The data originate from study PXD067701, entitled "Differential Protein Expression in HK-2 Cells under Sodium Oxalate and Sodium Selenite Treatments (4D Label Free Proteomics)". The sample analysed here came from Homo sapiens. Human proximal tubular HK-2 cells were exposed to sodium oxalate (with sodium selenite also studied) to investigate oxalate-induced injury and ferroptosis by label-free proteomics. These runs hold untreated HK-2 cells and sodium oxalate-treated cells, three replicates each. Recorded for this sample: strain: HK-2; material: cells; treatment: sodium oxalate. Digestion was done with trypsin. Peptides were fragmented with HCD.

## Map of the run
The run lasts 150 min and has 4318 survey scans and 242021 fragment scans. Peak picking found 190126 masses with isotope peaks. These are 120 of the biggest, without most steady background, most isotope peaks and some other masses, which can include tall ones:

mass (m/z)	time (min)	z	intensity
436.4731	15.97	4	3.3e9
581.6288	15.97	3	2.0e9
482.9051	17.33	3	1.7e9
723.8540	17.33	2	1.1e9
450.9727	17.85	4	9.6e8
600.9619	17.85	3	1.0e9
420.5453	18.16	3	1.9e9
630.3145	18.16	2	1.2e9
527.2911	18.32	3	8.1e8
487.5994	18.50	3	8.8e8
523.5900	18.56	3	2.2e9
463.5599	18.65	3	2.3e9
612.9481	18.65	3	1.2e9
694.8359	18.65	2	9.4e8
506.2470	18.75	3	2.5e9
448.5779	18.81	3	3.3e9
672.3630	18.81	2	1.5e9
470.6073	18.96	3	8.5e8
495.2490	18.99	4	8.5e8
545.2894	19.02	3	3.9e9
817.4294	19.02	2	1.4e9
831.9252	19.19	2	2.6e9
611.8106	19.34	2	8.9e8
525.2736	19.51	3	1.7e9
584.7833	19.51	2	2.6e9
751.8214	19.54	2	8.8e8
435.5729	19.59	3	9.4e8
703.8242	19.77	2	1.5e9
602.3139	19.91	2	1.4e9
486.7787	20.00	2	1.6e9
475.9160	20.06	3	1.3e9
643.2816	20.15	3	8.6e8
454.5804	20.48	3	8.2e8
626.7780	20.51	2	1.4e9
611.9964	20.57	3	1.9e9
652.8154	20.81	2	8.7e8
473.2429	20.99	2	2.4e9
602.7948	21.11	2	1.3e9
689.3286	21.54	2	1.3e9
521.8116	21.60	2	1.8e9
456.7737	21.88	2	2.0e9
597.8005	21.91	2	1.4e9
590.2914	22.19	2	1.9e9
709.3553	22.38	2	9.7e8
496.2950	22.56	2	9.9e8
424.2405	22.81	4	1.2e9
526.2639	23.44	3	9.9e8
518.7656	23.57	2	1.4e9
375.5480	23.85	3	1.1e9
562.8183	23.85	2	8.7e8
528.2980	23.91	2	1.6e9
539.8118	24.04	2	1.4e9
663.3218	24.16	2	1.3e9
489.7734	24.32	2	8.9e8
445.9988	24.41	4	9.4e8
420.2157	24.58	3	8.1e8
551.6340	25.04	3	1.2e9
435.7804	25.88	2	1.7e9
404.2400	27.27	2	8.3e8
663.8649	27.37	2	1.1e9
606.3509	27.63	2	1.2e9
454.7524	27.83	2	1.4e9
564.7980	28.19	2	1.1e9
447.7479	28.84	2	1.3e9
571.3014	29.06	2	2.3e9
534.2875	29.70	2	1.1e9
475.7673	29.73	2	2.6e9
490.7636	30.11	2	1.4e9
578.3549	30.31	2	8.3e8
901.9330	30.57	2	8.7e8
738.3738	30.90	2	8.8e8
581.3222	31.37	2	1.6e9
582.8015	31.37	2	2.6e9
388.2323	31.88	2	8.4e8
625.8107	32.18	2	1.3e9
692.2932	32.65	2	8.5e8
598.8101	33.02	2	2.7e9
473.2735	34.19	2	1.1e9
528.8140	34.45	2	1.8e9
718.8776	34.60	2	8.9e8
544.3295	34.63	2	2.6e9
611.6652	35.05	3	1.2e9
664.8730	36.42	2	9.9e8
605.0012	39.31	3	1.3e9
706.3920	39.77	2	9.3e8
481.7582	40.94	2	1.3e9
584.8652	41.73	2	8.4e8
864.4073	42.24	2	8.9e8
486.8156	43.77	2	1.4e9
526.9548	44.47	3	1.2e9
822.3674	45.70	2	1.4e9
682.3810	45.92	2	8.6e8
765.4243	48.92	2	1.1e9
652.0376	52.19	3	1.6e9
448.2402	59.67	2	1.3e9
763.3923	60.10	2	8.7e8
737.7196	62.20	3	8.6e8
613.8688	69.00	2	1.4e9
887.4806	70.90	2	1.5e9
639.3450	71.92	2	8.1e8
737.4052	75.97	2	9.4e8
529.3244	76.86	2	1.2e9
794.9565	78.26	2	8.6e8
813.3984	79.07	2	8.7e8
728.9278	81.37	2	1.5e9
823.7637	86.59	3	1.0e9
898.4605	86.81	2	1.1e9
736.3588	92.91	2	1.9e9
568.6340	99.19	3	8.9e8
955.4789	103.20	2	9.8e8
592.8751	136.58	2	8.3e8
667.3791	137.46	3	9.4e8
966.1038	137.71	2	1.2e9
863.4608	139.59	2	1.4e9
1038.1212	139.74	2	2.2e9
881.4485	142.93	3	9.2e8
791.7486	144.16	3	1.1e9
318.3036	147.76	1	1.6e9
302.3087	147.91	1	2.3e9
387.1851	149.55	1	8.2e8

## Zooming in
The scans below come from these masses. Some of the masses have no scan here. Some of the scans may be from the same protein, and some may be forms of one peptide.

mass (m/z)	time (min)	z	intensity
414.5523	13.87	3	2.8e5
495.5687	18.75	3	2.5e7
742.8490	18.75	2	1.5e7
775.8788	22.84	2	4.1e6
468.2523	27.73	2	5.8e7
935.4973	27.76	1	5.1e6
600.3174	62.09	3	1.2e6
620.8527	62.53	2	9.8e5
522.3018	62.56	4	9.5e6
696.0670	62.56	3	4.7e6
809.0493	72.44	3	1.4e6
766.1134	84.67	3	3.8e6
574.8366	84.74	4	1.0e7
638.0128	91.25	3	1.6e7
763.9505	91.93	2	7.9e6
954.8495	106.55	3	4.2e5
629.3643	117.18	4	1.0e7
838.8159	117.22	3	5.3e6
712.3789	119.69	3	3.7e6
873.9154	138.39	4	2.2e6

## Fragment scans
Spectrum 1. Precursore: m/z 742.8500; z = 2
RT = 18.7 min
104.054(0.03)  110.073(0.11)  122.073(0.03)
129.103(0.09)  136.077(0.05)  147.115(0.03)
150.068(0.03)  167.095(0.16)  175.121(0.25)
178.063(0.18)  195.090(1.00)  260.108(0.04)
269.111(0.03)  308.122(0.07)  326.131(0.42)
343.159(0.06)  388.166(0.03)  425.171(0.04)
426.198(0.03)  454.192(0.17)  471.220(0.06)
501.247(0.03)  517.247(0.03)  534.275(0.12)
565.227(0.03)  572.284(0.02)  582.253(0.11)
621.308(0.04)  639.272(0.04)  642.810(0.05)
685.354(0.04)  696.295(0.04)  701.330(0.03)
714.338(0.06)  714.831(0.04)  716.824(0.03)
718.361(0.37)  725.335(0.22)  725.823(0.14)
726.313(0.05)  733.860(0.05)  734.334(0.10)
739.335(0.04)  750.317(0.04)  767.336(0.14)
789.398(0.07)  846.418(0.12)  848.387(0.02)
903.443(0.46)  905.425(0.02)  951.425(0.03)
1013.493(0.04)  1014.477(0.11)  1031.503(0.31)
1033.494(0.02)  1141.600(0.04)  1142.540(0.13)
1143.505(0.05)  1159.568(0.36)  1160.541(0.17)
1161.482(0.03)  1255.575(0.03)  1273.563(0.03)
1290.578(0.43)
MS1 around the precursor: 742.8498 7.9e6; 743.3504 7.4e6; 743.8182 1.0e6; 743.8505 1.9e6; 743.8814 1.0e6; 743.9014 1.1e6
Suggested sequence: GHMQQGGAPSPFDR
ID confidence: firm
Source protein: ATP-dependent 6-phosphofructokinase, platelet type (PFKP, Q01813)
Ion assignments: 104.05 = Imm-M | 110.07 = Imm-H | 167.10 = a2 | 175.12 = y1 | 195.09 = b2 | 260.11 = internal MQ | 269.11 = internal HM | 308.12 = b3-H2O | 326.13 = b3 | 426.20 = a4 | 454.19 = b4 | 517.25 = y4-NH3 | 534.28 = y4 | 565.23 = b5-NH3 | 582.25 = b5 | 621.31 = y5 | 639.27 = b6 | 696.30 = b7 | 701.33 = y6-NH3 | 714.34 = y13 2+ | 718.36 = y6 | 734.33 = precursor-NH3 2+ | 739.34 = a8 | 767.34 = b8 | 789.40 = y7 | 846.42 = y8 | 903.44 = y9 | 951.43 = b10 | 1013.49 = y10-H2O | 1014.48 = y10-NH3 | 1031.50 = y10 | 1142.54 = y11-NH3 | 1159.57 = y11

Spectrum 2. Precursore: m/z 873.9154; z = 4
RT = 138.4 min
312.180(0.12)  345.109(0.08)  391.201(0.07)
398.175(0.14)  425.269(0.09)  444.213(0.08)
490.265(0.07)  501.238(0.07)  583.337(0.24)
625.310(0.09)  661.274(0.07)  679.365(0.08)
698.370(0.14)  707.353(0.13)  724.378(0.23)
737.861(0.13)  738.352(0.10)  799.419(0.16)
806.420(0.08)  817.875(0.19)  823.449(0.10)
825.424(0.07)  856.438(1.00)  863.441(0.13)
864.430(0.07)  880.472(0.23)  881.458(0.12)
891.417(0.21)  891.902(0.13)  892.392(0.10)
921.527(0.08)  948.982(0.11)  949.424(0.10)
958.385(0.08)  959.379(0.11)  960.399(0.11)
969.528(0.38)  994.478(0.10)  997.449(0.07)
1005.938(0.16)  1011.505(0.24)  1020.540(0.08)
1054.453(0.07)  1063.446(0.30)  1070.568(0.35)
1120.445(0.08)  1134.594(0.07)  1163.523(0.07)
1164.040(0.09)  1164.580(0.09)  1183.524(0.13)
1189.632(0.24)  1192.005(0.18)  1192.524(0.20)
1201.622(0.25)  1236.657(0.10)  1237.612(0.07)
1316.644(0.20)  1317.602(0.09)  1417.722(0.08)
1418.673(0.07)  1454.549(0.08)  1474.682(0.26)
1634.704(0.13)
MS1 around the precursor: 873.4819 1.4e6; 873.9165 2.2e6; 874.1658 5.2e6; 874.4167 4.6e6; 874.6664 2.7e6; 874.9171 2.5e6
Suggested sequence: YAYLNVVGMVGSIDNDFC(+57.02)GTDMTIGTDSALHR
ID confidence: firm
Source protein: ATP-dependent 6-phosphofructokinase, platelet type (PFKP, Q01813)
Ion assignments: 312.18 = y2 | 345.11 = internal DND | 391.20 = y7-H2O 2+ | 398.18 = b3 | 425.27 = y3 | 583.34 = y5 | 625.31 = b5 | 698.37 = y6 | 707.35 = b6-NH3 | 724.38 = b6 | 737.86 = y14 2+ | 799.42 = y7 | 806.42 = b7-NH3 | 817.88 = y15 2+ | 823.45 = b7 | 856.44 = y8 | 863.44 = b8-NH3 | 880.47 = b8 | 891.42 = y16 2+ | 969.53 = y9 | 994.48 = b9-NH3 | 997.45 = y18-NH3 2+ | 1005.94 = y18 2+ | 1011.51 = b9 | 1054.45 = y19-H2O 2+ | 1063.45 = y19 2+ | 1070.57 = y10 | 1163.52 = y21 2+ | 1183.52 = y22-NH3 2+ | 1192.01 = y22 2+ | 1201.62 = y11 | 1237.61 = b12-NH3 | 1316.64 = y12 | 1474.68 = y14 | 1634.70 = y15

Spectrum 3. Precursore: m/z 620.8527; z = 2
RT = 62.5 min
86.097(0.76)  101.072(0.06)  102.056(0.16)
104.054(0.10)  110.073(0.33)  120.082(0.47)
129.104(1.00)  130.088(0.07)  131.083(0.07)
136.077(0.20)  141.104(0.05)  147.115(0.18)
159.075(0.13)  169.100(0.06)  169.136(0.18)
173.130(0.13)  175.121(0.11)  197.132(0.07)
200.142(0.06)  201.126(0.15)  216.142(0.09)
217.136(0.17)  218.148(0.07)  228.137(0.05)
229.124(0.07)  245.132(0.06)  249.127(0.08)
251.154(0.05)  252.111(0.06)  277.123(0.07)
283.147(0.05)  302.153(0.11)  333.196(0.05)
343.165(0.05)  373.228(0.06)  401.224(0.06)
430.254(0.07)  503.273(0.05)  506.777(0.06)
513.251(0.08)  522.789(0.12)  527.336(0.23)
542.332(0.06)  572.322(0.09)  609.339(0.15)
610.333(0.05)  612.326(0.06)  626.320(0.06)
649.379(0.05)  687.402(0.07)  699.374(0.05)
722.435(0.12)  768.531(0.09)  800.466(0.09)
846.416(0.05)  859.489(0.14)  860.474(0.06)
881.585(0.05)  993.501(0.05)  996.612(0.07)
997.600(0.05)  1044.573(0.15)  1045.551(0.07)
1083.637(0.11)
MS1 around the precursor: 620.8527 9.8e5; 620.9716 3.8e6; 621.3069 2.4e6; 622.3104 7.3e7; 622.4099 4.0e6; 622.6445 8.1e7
Suggested sequence: PVGQHIYLSAR
ID confidence: fair
Source protein: NADH-cytochrome b5 reductase 3 (CYB5R3, P00387), if the peptide is right
Ion assignments: 86.10 = Imm-L/I | 101.07 = Imm-Q | 110.07 = Imm-H | 136.08 = Imm-Y | 169.14 = a2 | 175.12 = y1 | 197.13 = b2 | 333.20 = y3 | 430.25 = y7 2+ | 522.79 = y9 2+ | 572.32 = y10 2+ | 609.34 = y5 | 722.44 = y6 | 859.49 = y7 | 1044.57 = y9

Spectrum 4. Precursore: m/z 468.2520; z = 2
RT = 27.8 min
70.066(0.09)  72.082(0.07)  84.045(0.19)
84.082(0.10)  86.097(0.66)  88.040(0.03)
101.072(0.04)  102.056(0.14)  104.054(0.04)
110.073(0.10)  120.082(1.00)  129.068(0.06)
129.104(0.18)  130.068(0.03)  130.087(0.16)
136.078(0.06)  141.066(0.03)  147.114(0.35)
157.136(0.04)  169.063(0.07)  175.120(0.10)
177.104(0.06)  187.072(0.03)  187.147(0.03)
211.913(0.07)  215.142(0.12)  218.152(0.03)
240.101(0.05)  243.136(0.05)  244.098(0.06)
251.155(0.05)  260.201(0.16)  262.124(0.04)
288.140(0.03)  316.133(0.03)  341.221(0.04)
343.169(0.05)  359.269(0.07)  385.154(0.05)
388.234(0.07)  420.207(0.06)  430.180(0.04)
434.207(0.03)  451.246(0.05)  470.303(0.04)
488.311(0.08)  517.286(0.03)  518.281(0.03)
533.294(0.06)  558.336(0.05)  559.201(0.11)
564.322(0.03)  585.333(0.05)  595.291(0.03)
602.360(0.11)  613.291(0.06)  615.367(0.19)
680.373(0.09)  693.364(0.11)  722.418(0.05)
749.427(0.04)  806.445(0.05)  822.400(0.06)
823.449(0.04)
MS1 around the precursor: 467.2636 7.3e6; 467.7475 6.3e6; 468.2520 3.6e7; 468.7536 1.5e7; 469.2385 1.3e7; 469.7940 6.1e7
Suggested sequence: EGFNEVLK
ID confidence: firm
Source protein: Coiled-coil-helix-coiled-coil-helix domain-containing protein 2 (CHCHD2, Q9Y6H1)
Ion assignments: 72.08 = Imm-V | 84.05 = Imm-E-H2O | 84.08 = Imm-K-NH3 | 86.10 = Imm-L/I | 102.06 = a1 | 120.08 = Imm-F | 129.10 = y1-H2O | 130.09 = y1-NH3 | 147.11 = y1 | 169.06 = b2-H2O | 187.07 = b2 | 260.20 = y2 | 316.13 = b3-H2O | 359.27 = y3 | 430.18 = b4-H2O | 470.30 = y4-H2O | 488.31 = y4 | 585.33 = y5-NH3 | 602.36 = y5 | 749.43 = y6 | 806.45 = y7

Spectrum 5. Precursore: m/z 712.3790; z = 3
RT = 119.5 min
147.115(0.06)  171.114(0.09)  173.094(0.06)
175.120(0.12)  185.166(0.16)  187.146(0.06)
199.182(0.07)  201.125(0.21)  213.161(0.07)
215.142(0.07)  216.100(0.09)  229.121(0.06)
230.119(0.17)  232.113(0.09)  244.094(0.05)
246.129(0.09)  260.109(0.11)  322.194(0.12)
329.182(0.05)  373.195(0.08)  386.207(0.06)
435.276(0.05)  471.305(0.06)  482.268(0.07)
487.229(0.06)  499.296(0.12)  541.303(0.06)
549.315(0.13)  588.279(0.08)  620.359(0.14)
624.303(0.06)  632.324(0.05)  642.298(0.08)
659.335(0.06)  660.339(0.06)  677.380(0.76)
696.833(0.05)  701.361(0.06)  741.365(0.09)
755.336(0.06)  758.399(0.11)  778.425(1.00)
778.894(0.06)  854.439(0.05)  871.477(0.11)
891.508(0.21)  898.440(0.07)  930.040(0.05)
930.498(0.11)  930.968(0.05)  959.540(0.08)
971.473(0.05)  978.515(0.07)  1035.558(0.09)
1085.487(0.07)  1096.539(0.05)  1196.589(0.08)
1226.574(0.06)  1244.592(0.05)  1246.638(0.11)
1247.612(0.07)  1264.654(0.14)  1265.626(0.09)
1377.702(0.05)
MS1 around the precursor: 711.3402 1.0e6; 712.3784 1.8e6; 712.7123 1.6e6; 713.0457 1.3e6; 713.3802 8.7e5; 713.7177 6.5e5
Suggested sequence: GITNLC(+57.02)VIGGDGSLTGANLFR
ID confidence: tentative
Could also be: GITNLC(+57.02)VIGGDGSLTGANIFR - tentative
Mass alone cannot separate the I and L versions.
Source protein: ATP-dependent 6-phosphofructokinase, platelet type (PFKP, Q01813) (or a close relative)
Ion assignments under the best match: 171.11 = b2 | 175.12 = y1 | 185.17 = internal VI-CO | 187.15 = internal IT-CO | 201.13 = internal SL | 213.16 = internal VI | 215.14 = internal IT | 216.10 = internal TN | 232.11 = internal C(+57.02)V-CO | 260.11 = internal C(+57.02)V | 322.19 = y2 | 329.18 = internal ITN | 373.20 = internal LC(+57.02)V | 386.21 = b4 | 435.28 = y3 | 482.27 = b5-NH3 | 499.30 = b5 | 549.32 = y4 | 620.36 = y5 | 624.30 = y13-NH3 2+ | 642.30 = b6-NH3 | 659.34 = b6 | 660.34 = y6-NH3 | 677.38 = y6 | 741.37 = b7-NH3 | 758.40 = b7 | 778.43 = y7 | 854.44 = b8-NH3 | 871.48 = b8 | 891.51 = y8 | 1035.56 = y10 | 1226.57 = b13-H2O | 1244.59 = b13 | 1246.64 = y13-H2O | 1247.61 = y13-NH3 | 1264.65 = y13 | 1377.70 = y14

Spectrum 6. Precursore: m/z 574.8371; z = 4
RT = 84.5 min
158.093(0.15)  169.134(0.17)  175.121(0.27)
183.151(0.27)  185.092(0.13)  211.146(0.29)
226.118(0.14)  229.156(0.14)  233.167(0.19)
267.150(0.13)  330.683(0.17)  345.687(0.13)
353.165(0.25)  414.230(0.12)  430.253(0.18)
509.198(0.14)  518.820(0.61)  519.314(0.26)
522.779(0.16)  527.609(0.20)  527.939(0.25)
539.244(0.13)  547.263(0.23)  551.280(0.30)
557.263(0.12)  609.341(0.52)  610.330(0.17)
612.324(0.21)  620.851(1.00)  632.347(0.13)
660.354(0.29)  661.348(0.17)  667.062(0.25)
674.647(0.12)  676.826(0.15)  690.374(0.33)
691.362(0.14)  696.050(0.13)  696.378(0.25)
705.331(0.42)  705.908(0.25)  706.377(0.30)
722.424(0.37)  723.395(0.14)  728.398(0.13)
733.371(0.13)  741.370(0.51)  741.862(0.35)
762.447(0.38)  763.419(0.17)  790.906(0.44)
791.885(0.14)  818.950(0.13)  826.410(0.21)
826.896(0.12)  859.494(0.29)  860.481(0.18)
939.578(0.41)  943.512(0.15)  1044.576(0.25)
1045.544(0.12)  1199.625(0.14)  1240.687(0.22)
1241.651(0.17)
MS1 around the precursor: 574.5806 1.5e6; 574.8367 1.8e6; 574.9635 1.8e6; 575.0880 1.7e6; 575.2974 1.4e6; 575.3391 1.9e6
Suggested sequence: LPSPQHILGLPVGQHIYLSAR
ID confidence: firm
Source protein: NADH-cytochrome b5 reductase 3 (CYB5R3, P00387)
Ion assignments: 158.09 = y1-NH3 | 175.12 = y1 | 183.15 = a2 | 211.15 = b2 | 330.68 = b6 2+ | 414.23 = y11 3+ | 430.25 = y7 2+ | 522.78 = y9 2+ | 609.34 = y5 | 612.32 = y11-NH3 2+ | 620.85 = y11 2+ | 660.35 = b6 | 667.06 = y18 3+ | 696.05 = y19 3+ | 705.91 = y13 2+ | 722.42 = y6 | 728.40 = y20 3+ | 762.45 = y14 2+ | 859.49 = y7 | 1044.58 = y9 | 1240.69 = y11

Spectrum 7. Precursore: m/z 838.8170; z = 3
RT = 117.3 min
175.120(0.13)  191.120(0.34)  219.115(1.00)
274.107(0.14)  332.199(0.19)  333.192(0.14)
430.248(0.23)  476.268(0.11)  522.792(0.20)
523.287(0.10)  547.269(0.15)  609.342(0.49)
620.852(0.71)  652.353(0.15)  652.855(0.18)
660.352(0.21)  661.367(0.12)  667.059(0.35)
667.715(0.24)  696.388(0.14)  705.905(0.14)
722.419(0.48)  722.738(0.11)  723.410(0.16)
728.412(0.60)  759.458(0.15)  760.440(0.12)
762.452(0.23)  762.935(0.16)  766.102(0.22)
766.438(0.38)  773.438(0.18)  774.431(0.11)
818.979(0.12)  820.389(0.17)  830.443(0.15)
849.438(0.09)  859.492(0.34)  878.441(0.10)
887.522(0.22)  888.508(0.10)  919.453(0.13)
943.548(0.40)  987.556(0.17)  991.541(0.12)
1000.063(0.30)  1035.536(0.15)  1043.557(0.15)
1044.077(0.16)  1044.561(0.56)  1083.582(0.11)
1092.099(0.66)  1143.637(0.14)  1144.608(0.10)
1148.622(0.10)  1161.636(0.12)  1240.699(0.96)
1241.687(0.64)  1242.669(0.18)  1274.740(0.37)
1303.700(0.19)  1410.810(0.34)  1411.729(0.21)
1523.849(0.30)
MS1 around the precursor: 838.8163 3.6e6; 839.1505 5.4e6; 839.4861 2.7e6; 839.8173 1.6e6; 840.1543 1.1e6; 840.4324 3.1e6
Against scan 6, this peptide measures about 218.11 Da heavier. The peaks in common include that scan's y7 2+, y9, y9 2+, y11, y11 2+, y13 2+, y14 2+ and y20 3+.
Suggested sequence: FALPSPQHILGLPVGQHIYLSAR
ID confidence: firm
Source protein: NADH-cytochrome b5 reductase 3 (CYB5R3, P00387)
Ion assignments: 175.12 = y1 | 191.12 = a2 | 219.12 = b2 | 332.20 = b3 | 333.19 = y3 | 430.25 = y7 2+ | 476.27 = internal PQHI | 522.79 = y9 2+ | 547.27 = internal PSPQH | 609.34 = y5 | 620.85 = y11 2+ | 660.35 = internal PSPQHI | 705.91 = y13 2+ | 722.42 = y6 | 728.41 = y20 3+ | 762.45 = y14 2+ | 818.98 = y15 2+ | 859.49 = y7 | 878.44 = b8 | 887.52 = y16 2+ | 888.51 = b17-NH3 2+ | 987.56 = y8 | 991.54 = b9 | 1000.06 = y18 2+ | 1044.56 = y9 | 1083.58 = y20-NH3 2+ | 1092.10 = y20 2+ | 1143.64 = y10 | 1144.61 = b11-NH3 | 1161.64 = b11 | 1240.70 = y11 | 1274.74 = b12 | 1410.81 = y13 | 1523.85 = y14

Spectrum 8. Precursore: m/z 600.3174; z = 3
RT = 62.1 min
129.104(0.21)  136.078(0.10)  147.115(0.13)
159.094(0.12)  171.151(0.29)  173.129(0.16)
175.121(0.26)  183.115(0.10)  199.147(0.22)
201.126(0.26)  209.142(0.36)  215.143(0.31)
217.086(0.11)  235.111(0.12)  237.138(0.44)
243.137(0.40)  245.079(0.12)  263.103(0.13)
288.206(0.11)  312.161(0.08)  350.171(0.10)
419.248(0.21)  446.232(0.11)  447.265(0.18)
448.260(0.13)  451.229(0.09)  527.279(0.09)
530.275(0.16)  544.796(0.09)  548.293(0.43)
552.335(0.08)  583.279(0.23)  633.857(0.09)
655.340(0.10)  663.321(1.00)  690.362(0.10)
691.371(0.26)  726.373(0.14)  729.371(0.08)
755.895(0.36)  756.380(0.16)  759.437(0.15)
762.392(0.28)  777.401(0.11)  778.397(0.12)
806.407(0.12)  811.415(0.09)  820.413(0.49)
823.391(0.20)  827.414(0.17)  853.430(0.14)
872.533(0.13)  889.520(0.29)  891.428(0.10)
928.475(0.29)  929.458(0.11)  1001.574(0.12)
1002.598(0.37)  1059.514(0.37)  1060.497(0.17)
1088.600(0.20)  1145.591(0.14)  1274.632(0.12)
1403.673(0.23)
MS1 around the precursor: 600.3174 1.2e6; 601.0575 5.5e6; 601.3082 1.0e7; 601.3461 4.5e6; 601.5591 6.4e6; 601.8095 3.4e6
Suggested sequence: IEVVDAIMTTAQSHQR
ID confidence: firm
Source protein: ATP-dependent 6-phosphofructokinase, platelet type (PFKP, Q01813)
Ion assignments: 175.12 = y1 | 215.14 = a2 | 243.14 = b2 | 527.28 = y4 | 655.34 = y5 | 726.37 = y6 | 729.37 = y13 2+ | 827.41 = y7 | 928.48 = y8 | 1059.51 = y9

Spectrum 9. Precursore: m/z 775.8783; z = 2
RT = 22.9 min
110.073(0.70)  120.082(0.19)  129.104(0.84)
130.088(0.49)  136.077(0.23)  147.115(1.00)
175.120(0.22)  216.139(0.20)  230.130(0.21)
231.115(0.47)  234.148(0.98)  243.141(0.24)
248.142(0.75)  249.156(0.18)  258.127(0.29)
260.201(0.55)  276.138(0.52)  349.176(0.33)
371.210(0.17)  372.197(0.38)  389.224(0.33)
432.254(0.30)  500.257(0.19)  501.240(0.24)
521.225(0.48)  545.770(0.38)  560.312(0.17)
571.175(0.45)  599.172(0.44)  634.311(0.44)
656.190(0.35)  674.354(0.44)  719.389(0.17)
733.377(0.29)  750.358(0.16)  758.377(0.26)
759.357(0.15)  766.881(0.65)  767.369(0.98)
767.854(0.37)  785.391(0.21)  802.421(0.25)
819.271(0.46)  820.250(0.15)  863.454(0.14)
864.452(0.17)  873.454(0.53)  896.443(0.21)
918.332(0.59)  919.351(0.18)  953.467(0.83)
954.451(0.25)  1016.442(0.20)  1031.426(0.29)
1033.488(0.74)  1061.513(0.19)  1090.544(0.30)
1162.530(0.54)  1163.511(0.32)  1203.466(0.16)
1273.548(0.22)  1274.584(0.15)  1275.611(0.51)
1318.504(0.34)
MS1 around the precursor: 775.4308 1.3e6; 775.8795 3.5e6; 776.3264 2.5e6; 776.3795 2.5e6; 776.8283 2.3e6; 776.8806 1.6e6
Suggested sequence: QFLEC(+57.02)AQNQGDIK
ID confidence: firm
Source protein: Coiled-coil-helix-coiled-coil-helix domain-containing protein 2 (CHCHD2, Q9Y6H1) (or a close relative)
Ion assignments: 120.08 = Imm-F | 129.10 = y1-H2O | 130.09 = y1-NH3 | 147.12 = y1 | 248.14 = a2 | 258.13 = b2-H2O | 260.20 = y2 | 276.14 = b2 | 371.21 = b3-H2O | 372.20 = b3-NH3 | 389.22 = b3 | 432.25 = y4 | 500.26 = b4-H2O | 501.24 = b4-NH3 | 560.31 = y5 | 674.35 = y6 | 766.88 = precursor-H2O 2+ | 767.37 = precursor-NH3 2+ | 785.39 = y7-NH3 | 802.42 = y7 | 873.45 = y8 | 1033.49 = y9 | 1162.53 = y10 | 1273.55 = b11-H2O | 1275.61 = y11

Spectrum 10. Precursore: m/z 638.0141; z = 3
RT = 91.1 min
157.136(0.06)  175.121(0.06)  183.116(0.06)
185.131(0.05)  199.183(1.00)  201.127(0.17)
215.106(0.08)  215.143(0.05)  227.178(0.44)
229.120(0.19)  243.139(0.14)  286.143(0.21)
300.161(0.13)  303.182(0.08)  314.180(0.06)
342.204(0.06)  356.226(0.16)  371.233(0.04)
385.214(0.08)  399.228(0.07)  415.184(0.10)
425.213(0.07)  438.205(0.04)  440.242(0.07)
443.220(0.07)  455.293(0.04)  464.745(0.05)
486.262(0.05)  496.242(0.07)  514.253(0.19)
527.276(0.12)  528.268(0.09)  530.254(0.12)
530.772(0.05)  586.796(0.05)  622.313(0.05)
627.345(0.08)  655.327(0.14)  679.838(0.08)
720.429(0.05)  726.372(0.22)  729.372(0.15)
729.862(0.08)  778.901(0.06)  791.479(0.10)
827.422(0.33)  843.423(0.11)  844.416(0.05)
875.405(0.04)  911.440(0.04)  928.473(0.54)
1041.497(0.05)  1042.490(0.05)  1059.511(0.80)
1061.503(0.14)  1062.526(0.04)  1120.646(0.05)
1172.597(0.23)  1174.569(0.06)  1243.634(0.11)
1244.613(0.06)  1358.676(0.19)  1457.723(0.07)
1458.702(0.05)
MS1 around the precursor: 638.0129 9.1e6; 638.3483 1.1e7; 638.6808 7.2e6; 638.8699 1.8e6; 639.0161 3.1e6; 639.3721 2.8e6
Against scan 8, this peptide measures about 113.09 Da heavier. Shared peaks include scan 8's y1, y4, y5, y6, y7, y8, y9 and y13 2+. Shifted by that mass: that scan's b2 to 356.23 (b3 here).
Suggested sequence: IIEVVDAIMTTAQSHQR
ID confidence: firm
Source protein: ATP-dependent 6-phosphofructokinase, platelet type (PFKP, Q01813)
Ion assignments: 157.14 = internal AI-CO | 175.12 = y1 | 185.13 = internal AI | 199.18 = a2 | 201.13 = internal EV-CO | 215.11 = internal VD | 215.14 = internal IE-CO | 227.18 = b2 | 229.12 = internal EV | 243.14 = internal IE | 286.14 = internal VDA | 300.16 = internal DAI | 303.18 = y2 | 342.20 = internal IEV | 356.23 = b3 | 385.21 = internal VVDA | 399.23 = internal VDAI | 440.24 = y3 | 443.22 = internal EVVD | 455.29 = b4 | 464.75 = y8 2+ | 527.28 = y4 | 530.25 = y9 2+ | 586.80 = y10 2+ | 622.31 = y11 2+ | 655.33 = y5 | 679.84 = y12 2+ | 726.37 = y6 | 729.37 = y13 2+ | 778.90 = y14 2+ | 827.42 = y7 | 843.42 = y15 2+ | 911.44 = y8-NH3 | 928.47 = y8 | 1041.50 = y9-H2O | 1042.49 = y9-NH3 | 1059.51 = y9 | 1172.60 = y10 | 1243.63 = y11 | 1358.68 = y12 | 1457.72 = y13

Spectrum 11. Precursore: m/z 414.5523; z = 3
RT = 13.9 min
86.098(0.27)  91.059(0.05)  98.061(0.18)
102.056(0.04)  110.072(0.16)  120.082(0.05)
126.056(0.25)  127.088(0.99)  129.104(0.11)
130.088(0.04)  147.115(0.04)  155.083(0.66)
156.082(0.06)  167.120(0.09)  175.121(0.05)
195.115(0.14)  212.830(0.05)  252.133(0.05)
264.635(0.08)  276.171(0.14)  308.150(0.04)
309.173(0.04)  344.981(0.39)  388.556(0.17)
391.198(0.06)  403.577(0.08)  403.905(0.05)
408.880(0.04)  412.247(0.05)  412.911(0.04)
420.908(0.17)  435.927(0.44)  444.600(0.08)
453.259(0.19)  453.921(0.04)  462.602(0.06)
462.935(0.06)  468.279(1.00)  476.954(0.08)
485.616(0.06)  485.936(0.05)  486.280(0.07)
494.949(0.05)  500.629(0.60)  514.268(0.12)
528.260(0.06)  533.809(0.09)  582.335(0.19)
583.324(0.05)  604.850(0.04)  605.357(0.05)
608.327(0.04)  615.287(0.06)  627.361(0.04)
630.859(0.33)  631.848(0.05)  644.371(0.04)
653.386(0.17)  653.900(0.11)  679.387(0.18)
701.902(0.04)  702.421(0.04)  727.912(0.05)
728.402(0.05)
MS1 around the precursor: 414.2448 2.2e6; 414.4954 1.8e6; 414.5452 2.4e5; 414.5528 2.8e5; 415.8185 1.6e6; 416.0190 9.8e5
Suggested sequence: DREIISHDTR
ID confidence: good
Source protein: NADH-cytochrome b5 reductase 3 (CYB5R3, P00387)
Ion assignments: 86.10 = Imm-L/I | 102.06 = Imm-E | 110.07 = Imm-H | 175.12 = y1 | 264.64 = y4 2+ | 276.17 = y2 | 308.15 = y5 2+ | 391.20 = y3 | 408.88 = precursor-NH3 3+ | 514.27 = b4 | 528.26 = y4 | 615.29 = y5

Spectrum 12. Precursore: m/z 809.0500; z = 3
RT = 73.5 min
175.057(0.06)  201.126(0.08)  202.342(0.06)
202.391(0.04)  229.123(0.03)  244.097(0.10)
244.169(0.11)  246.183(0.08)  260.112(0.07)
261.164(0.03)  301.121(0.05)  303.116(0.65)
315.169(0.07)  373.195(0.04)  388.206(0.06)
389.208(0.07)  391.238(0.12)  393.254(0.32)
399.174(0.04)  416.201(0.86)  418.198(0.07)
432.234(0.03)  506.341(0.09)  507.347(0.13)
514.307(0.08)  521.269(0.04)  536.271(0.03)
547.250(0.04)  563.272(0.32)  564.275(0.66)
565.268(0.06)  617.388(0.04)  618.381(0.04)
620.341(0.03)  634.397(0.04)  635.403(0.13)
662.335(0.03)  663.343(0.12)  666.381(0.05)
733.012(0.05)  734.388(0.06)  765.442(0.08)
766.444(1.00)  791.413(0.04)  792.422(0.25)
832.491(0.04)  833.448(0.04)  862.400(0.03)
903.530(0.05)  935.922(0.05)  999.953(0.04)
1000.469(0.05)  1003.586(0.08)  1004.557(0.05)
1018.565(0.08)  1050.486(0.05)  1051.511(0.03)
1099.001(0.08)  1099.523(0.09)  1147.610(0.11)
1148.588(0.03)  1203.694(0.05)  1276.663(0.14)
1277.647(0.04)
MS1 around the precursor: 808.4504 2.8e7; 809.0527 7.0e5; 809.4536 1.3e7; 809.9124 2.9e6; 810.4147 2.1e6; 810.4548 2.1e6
Suggested sequence: EVPTQFLDRDEEEEDADFLK
ID confidence: good
Source protein: Probable ATP-dependent RNA helicase DDX10 (DDX10, Q13206)
Ion assignments: 201.13 = a2 | 862.40 = y14 2+ | 935.92 = y15 2+ | 999.95 = y16 2+ | 1050.49 = y17 2+ | 1099.00 = y18 2+

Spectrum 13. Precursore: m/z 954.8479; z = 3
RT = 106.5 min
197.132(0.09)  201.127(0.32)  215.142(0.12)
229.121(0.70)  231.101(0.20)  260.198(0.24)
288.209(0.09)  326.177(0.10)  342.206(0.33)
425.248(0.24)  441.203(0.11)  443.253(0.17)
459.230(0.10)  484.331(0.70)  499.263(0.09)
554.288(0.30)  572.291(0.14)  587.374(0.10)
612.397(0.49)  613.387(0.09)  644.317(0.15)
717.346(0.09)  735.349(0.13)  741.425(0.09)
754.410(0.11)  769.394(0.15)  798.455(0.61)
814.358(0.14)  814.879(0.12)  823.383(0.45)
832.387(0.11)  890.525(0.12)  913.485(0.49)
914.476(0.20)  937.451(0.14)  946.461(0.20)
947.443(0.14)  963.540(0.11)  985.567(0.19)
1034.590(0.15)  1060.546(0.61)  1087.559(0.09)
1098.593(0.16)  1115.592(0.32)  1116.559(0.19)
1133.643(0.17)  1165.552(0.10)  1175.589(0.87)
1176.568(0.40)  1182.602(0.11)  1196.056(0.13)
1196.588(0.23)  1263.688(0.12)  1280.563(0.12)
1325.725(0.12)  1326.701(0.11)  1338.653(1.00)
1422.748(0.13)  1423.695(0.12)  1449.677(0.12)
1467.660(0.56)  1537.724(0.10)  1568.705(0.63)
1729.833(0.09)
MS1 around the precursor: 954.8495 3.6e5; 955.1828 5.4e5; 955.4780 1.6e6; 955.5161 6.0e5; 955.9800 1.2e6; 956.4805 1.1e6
Suggested sequence: DGNLVVRPYTPISSDDDKGFVDLVIK
ID confidence: fair
Source protein: NADH-cytochrome b5 reductase 3 (CYB5R3, P00387), if the peptide is right
Ion assignments: 260.20 = y2 | 499.26 = b9-NH3 2+ | 587.37 = y5 | 754.41 = b7 | 769.39 = y14 2+ | 890.53 = y8 | 1115.59 = b10 | 1133.64 = y10 | 1196.06 = b22 2+ | 1325.73 = b12 | 1729.83 = b16

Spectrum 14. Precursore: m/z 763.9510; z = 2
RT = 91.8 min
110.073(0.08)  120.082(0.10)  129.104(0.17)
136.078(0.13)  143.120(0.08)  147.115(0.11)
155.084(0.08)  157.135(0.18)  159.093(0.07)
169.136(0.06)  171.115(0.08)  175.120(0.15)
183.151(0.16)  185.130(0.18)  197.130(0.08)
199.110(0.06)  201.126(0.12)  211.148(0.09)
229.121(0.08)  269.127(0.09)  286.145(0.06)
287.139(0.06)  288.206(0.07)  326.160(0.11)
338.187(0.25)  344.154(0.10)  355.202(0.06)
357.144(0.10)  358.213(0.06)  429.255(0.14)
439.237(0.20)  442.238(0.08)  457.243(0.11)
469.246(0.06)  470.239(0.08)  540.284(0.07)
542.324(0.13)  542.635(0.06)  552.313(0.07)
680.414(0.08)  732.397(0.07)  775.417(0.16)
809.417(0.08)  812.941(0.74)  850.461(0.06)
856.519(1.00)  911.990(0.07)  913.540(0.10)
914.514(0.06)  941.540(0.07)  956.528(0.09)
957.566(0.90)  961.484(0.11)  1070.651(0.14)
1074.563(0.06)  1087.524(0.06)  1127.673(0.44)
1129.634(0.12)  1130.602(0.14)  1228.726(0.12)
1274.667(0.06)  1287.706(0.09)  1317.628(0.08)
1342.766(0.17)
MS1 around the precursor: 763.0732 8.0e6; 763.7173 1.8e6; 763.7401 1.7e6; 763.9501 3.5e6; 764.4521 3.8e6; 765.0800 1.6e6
Suggested sequence: IAGGTGITPMLQVIR
ID confidence: firm
Source protein: NADH-cytochrome b5 reductase 3 (CYB5R3, P00387)
Ion assignments: 143.12 = internal GI-CO | 157.14 = a2 | 171.12 = internal GI | 175.12 = y1 | 185.13 = b2 | 199.11 = internal TP | 287.14 = internal AGGT | 288.21 = y2 | 439.24 = b6-H2O | 457.24 = b6 | 856.52 = y7 | 957.57 = y8 | 1070.65 = y9 | 1127.67 = y10 | 1228.73 = y11 | 1342.77 = y13

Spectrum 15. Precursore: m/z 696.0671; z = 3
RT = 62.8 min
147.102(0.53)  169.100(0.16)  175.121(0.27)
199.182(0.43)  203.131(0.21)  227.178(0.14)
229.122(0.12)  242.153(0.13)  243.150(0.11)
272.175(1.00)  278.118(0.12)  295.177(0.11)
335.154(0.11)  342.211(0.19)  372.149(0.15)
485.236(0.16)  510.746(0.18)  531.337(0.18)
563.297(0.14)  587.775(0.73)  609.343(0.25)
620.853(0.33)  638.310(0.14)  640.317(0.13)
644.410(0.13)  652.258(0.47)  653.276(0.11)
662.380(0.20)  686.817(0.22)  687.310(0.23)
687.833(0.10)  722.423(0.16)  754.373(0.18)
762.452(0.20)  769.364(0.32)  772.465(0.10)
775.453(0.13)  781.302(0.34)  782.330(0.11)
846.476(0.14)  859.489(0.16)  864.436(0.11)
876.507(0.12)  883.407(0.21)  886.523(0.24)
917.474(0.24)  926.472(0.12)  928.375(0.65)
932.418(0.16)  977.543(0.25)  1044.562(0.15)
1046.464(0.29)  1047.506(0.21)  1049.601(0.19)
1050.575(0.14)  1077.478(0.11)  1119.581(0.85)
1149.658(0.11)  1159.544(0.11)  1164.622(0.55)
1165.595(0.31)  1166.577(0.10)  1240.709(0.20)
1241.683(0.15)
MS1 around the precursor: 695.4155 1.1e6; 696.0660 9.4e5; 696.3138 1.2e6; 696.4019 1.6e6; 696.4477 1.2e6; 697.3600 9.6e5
Relative to scan 6, the neutral mass is about 210.14 Da lighter. Shared peaks include that scan's y1, y5, y6, y7, y9, y11, y11 2+ and y14 2+.
Suggested sequence: SPQHILGLPVGQHIYLSAR
ID confidence: good
Source protein: NADH-cytochrome b5 reductase 3 (CYB5R3, P00387)
Ion assignments: 175.12 = y1 | 563.30 = b5 | 609.34 = y5 | 620.85 = y11 2+ | 722.42 = y6 | 762.45 = y14 2+ | 846.48 = b8 | 859.49 = y7 | 1044.56 = y9 | 1240.71 = y11

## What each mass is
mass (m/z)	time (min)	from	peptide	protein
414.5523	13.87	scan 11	DREIISHDTR	CYB5R3
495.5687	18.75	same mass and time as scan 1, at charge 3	GHMQQGGAPSPFDR	PFKP
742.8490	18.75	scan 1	GHMQQGGAPSPFDR	PFKP
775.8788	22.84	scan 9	QFLEC(+57.02)AQNQGDIK	CHCHD2 (or a close relative)
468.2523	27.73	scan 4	EGFNEVLK	CHCHD2
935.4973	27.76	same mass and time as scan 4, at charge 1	EGFNEVLK	CHCHD2
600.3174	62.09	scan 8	IEVVDAIMTTAQSHQR	PFKP
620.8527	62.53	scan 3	PVGQHIYLSAR (uncertain)	CYB5R3, if the peptide is right
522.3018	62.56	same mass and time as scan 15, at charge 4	SPQHILGLPVGQHIYLSAR	CYB5R3
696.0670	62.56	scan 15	SPQHILGLPVGQHIYLSAR	CYB5R3
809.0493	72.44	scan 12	EVPTQFLDRDEEEEDADFLK	DDX10
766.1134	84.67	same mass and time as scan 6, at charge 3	LPSPQHILGLPVGQHIYLSAR	CYB5R3
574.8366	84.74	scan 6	LPSPQHILGLPVGQHIYLSAR	CYB5R3
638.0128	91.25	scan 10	IIEVVDAIMTTAQSHQR	PFKP
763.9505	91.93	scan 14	IAGGTGITPMLQVIR	CYB5R3
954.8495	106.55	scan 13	DGNLVVRPYTPISSDDDKGFVDLVIK (uncertain)	CYB5R3, if the peptide is right
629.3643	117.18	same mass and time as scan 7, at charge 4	FALPSPQHILGLPVGQHIYLSAR	CYB5R3
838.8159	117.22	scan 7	FALPSPQHILGLPVGQHIYLSAR	CYB5R3
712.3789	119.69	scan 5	GITNLC(+57.02)VIGGDGSLTGANLFR (I or L uncertain)	PFKP (or a close relative)
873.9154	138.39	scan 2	YAYLNVVGMVGSIDNDFC(+57.02)GTDMTIGTDSALHR	PFKP

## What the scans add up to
- Scans 1, 2, 5, 8 and 10: 5 peptides of ATP-dependent 6-phosphofructokinase, platelet type (PFKP, Q01813). These scans cover residues 118-138, 162-210 and 670-683 of its 784 residues. 1 of the peptides could also come from a close relative.
- Scans 4 and 9: 2 peptides of Coiled-coil-helix-coiled-coil-helix domain-containing protein 2 (CHCHD2, Q9Y6H1). These scans cover residues 120-132 and 135-142 of its 151 residues. 1 of the peptides could also come from a close relative.
- Scans 6, 7, 11, 14 and 15: 5 peptides of NADH-cytochrome b5 reductase 3 (CYB5R3, P00387). These scans cover residues 49-58, 62-84 and 178-192 of its 301 residues. Scans 3 and 13 may belong here too.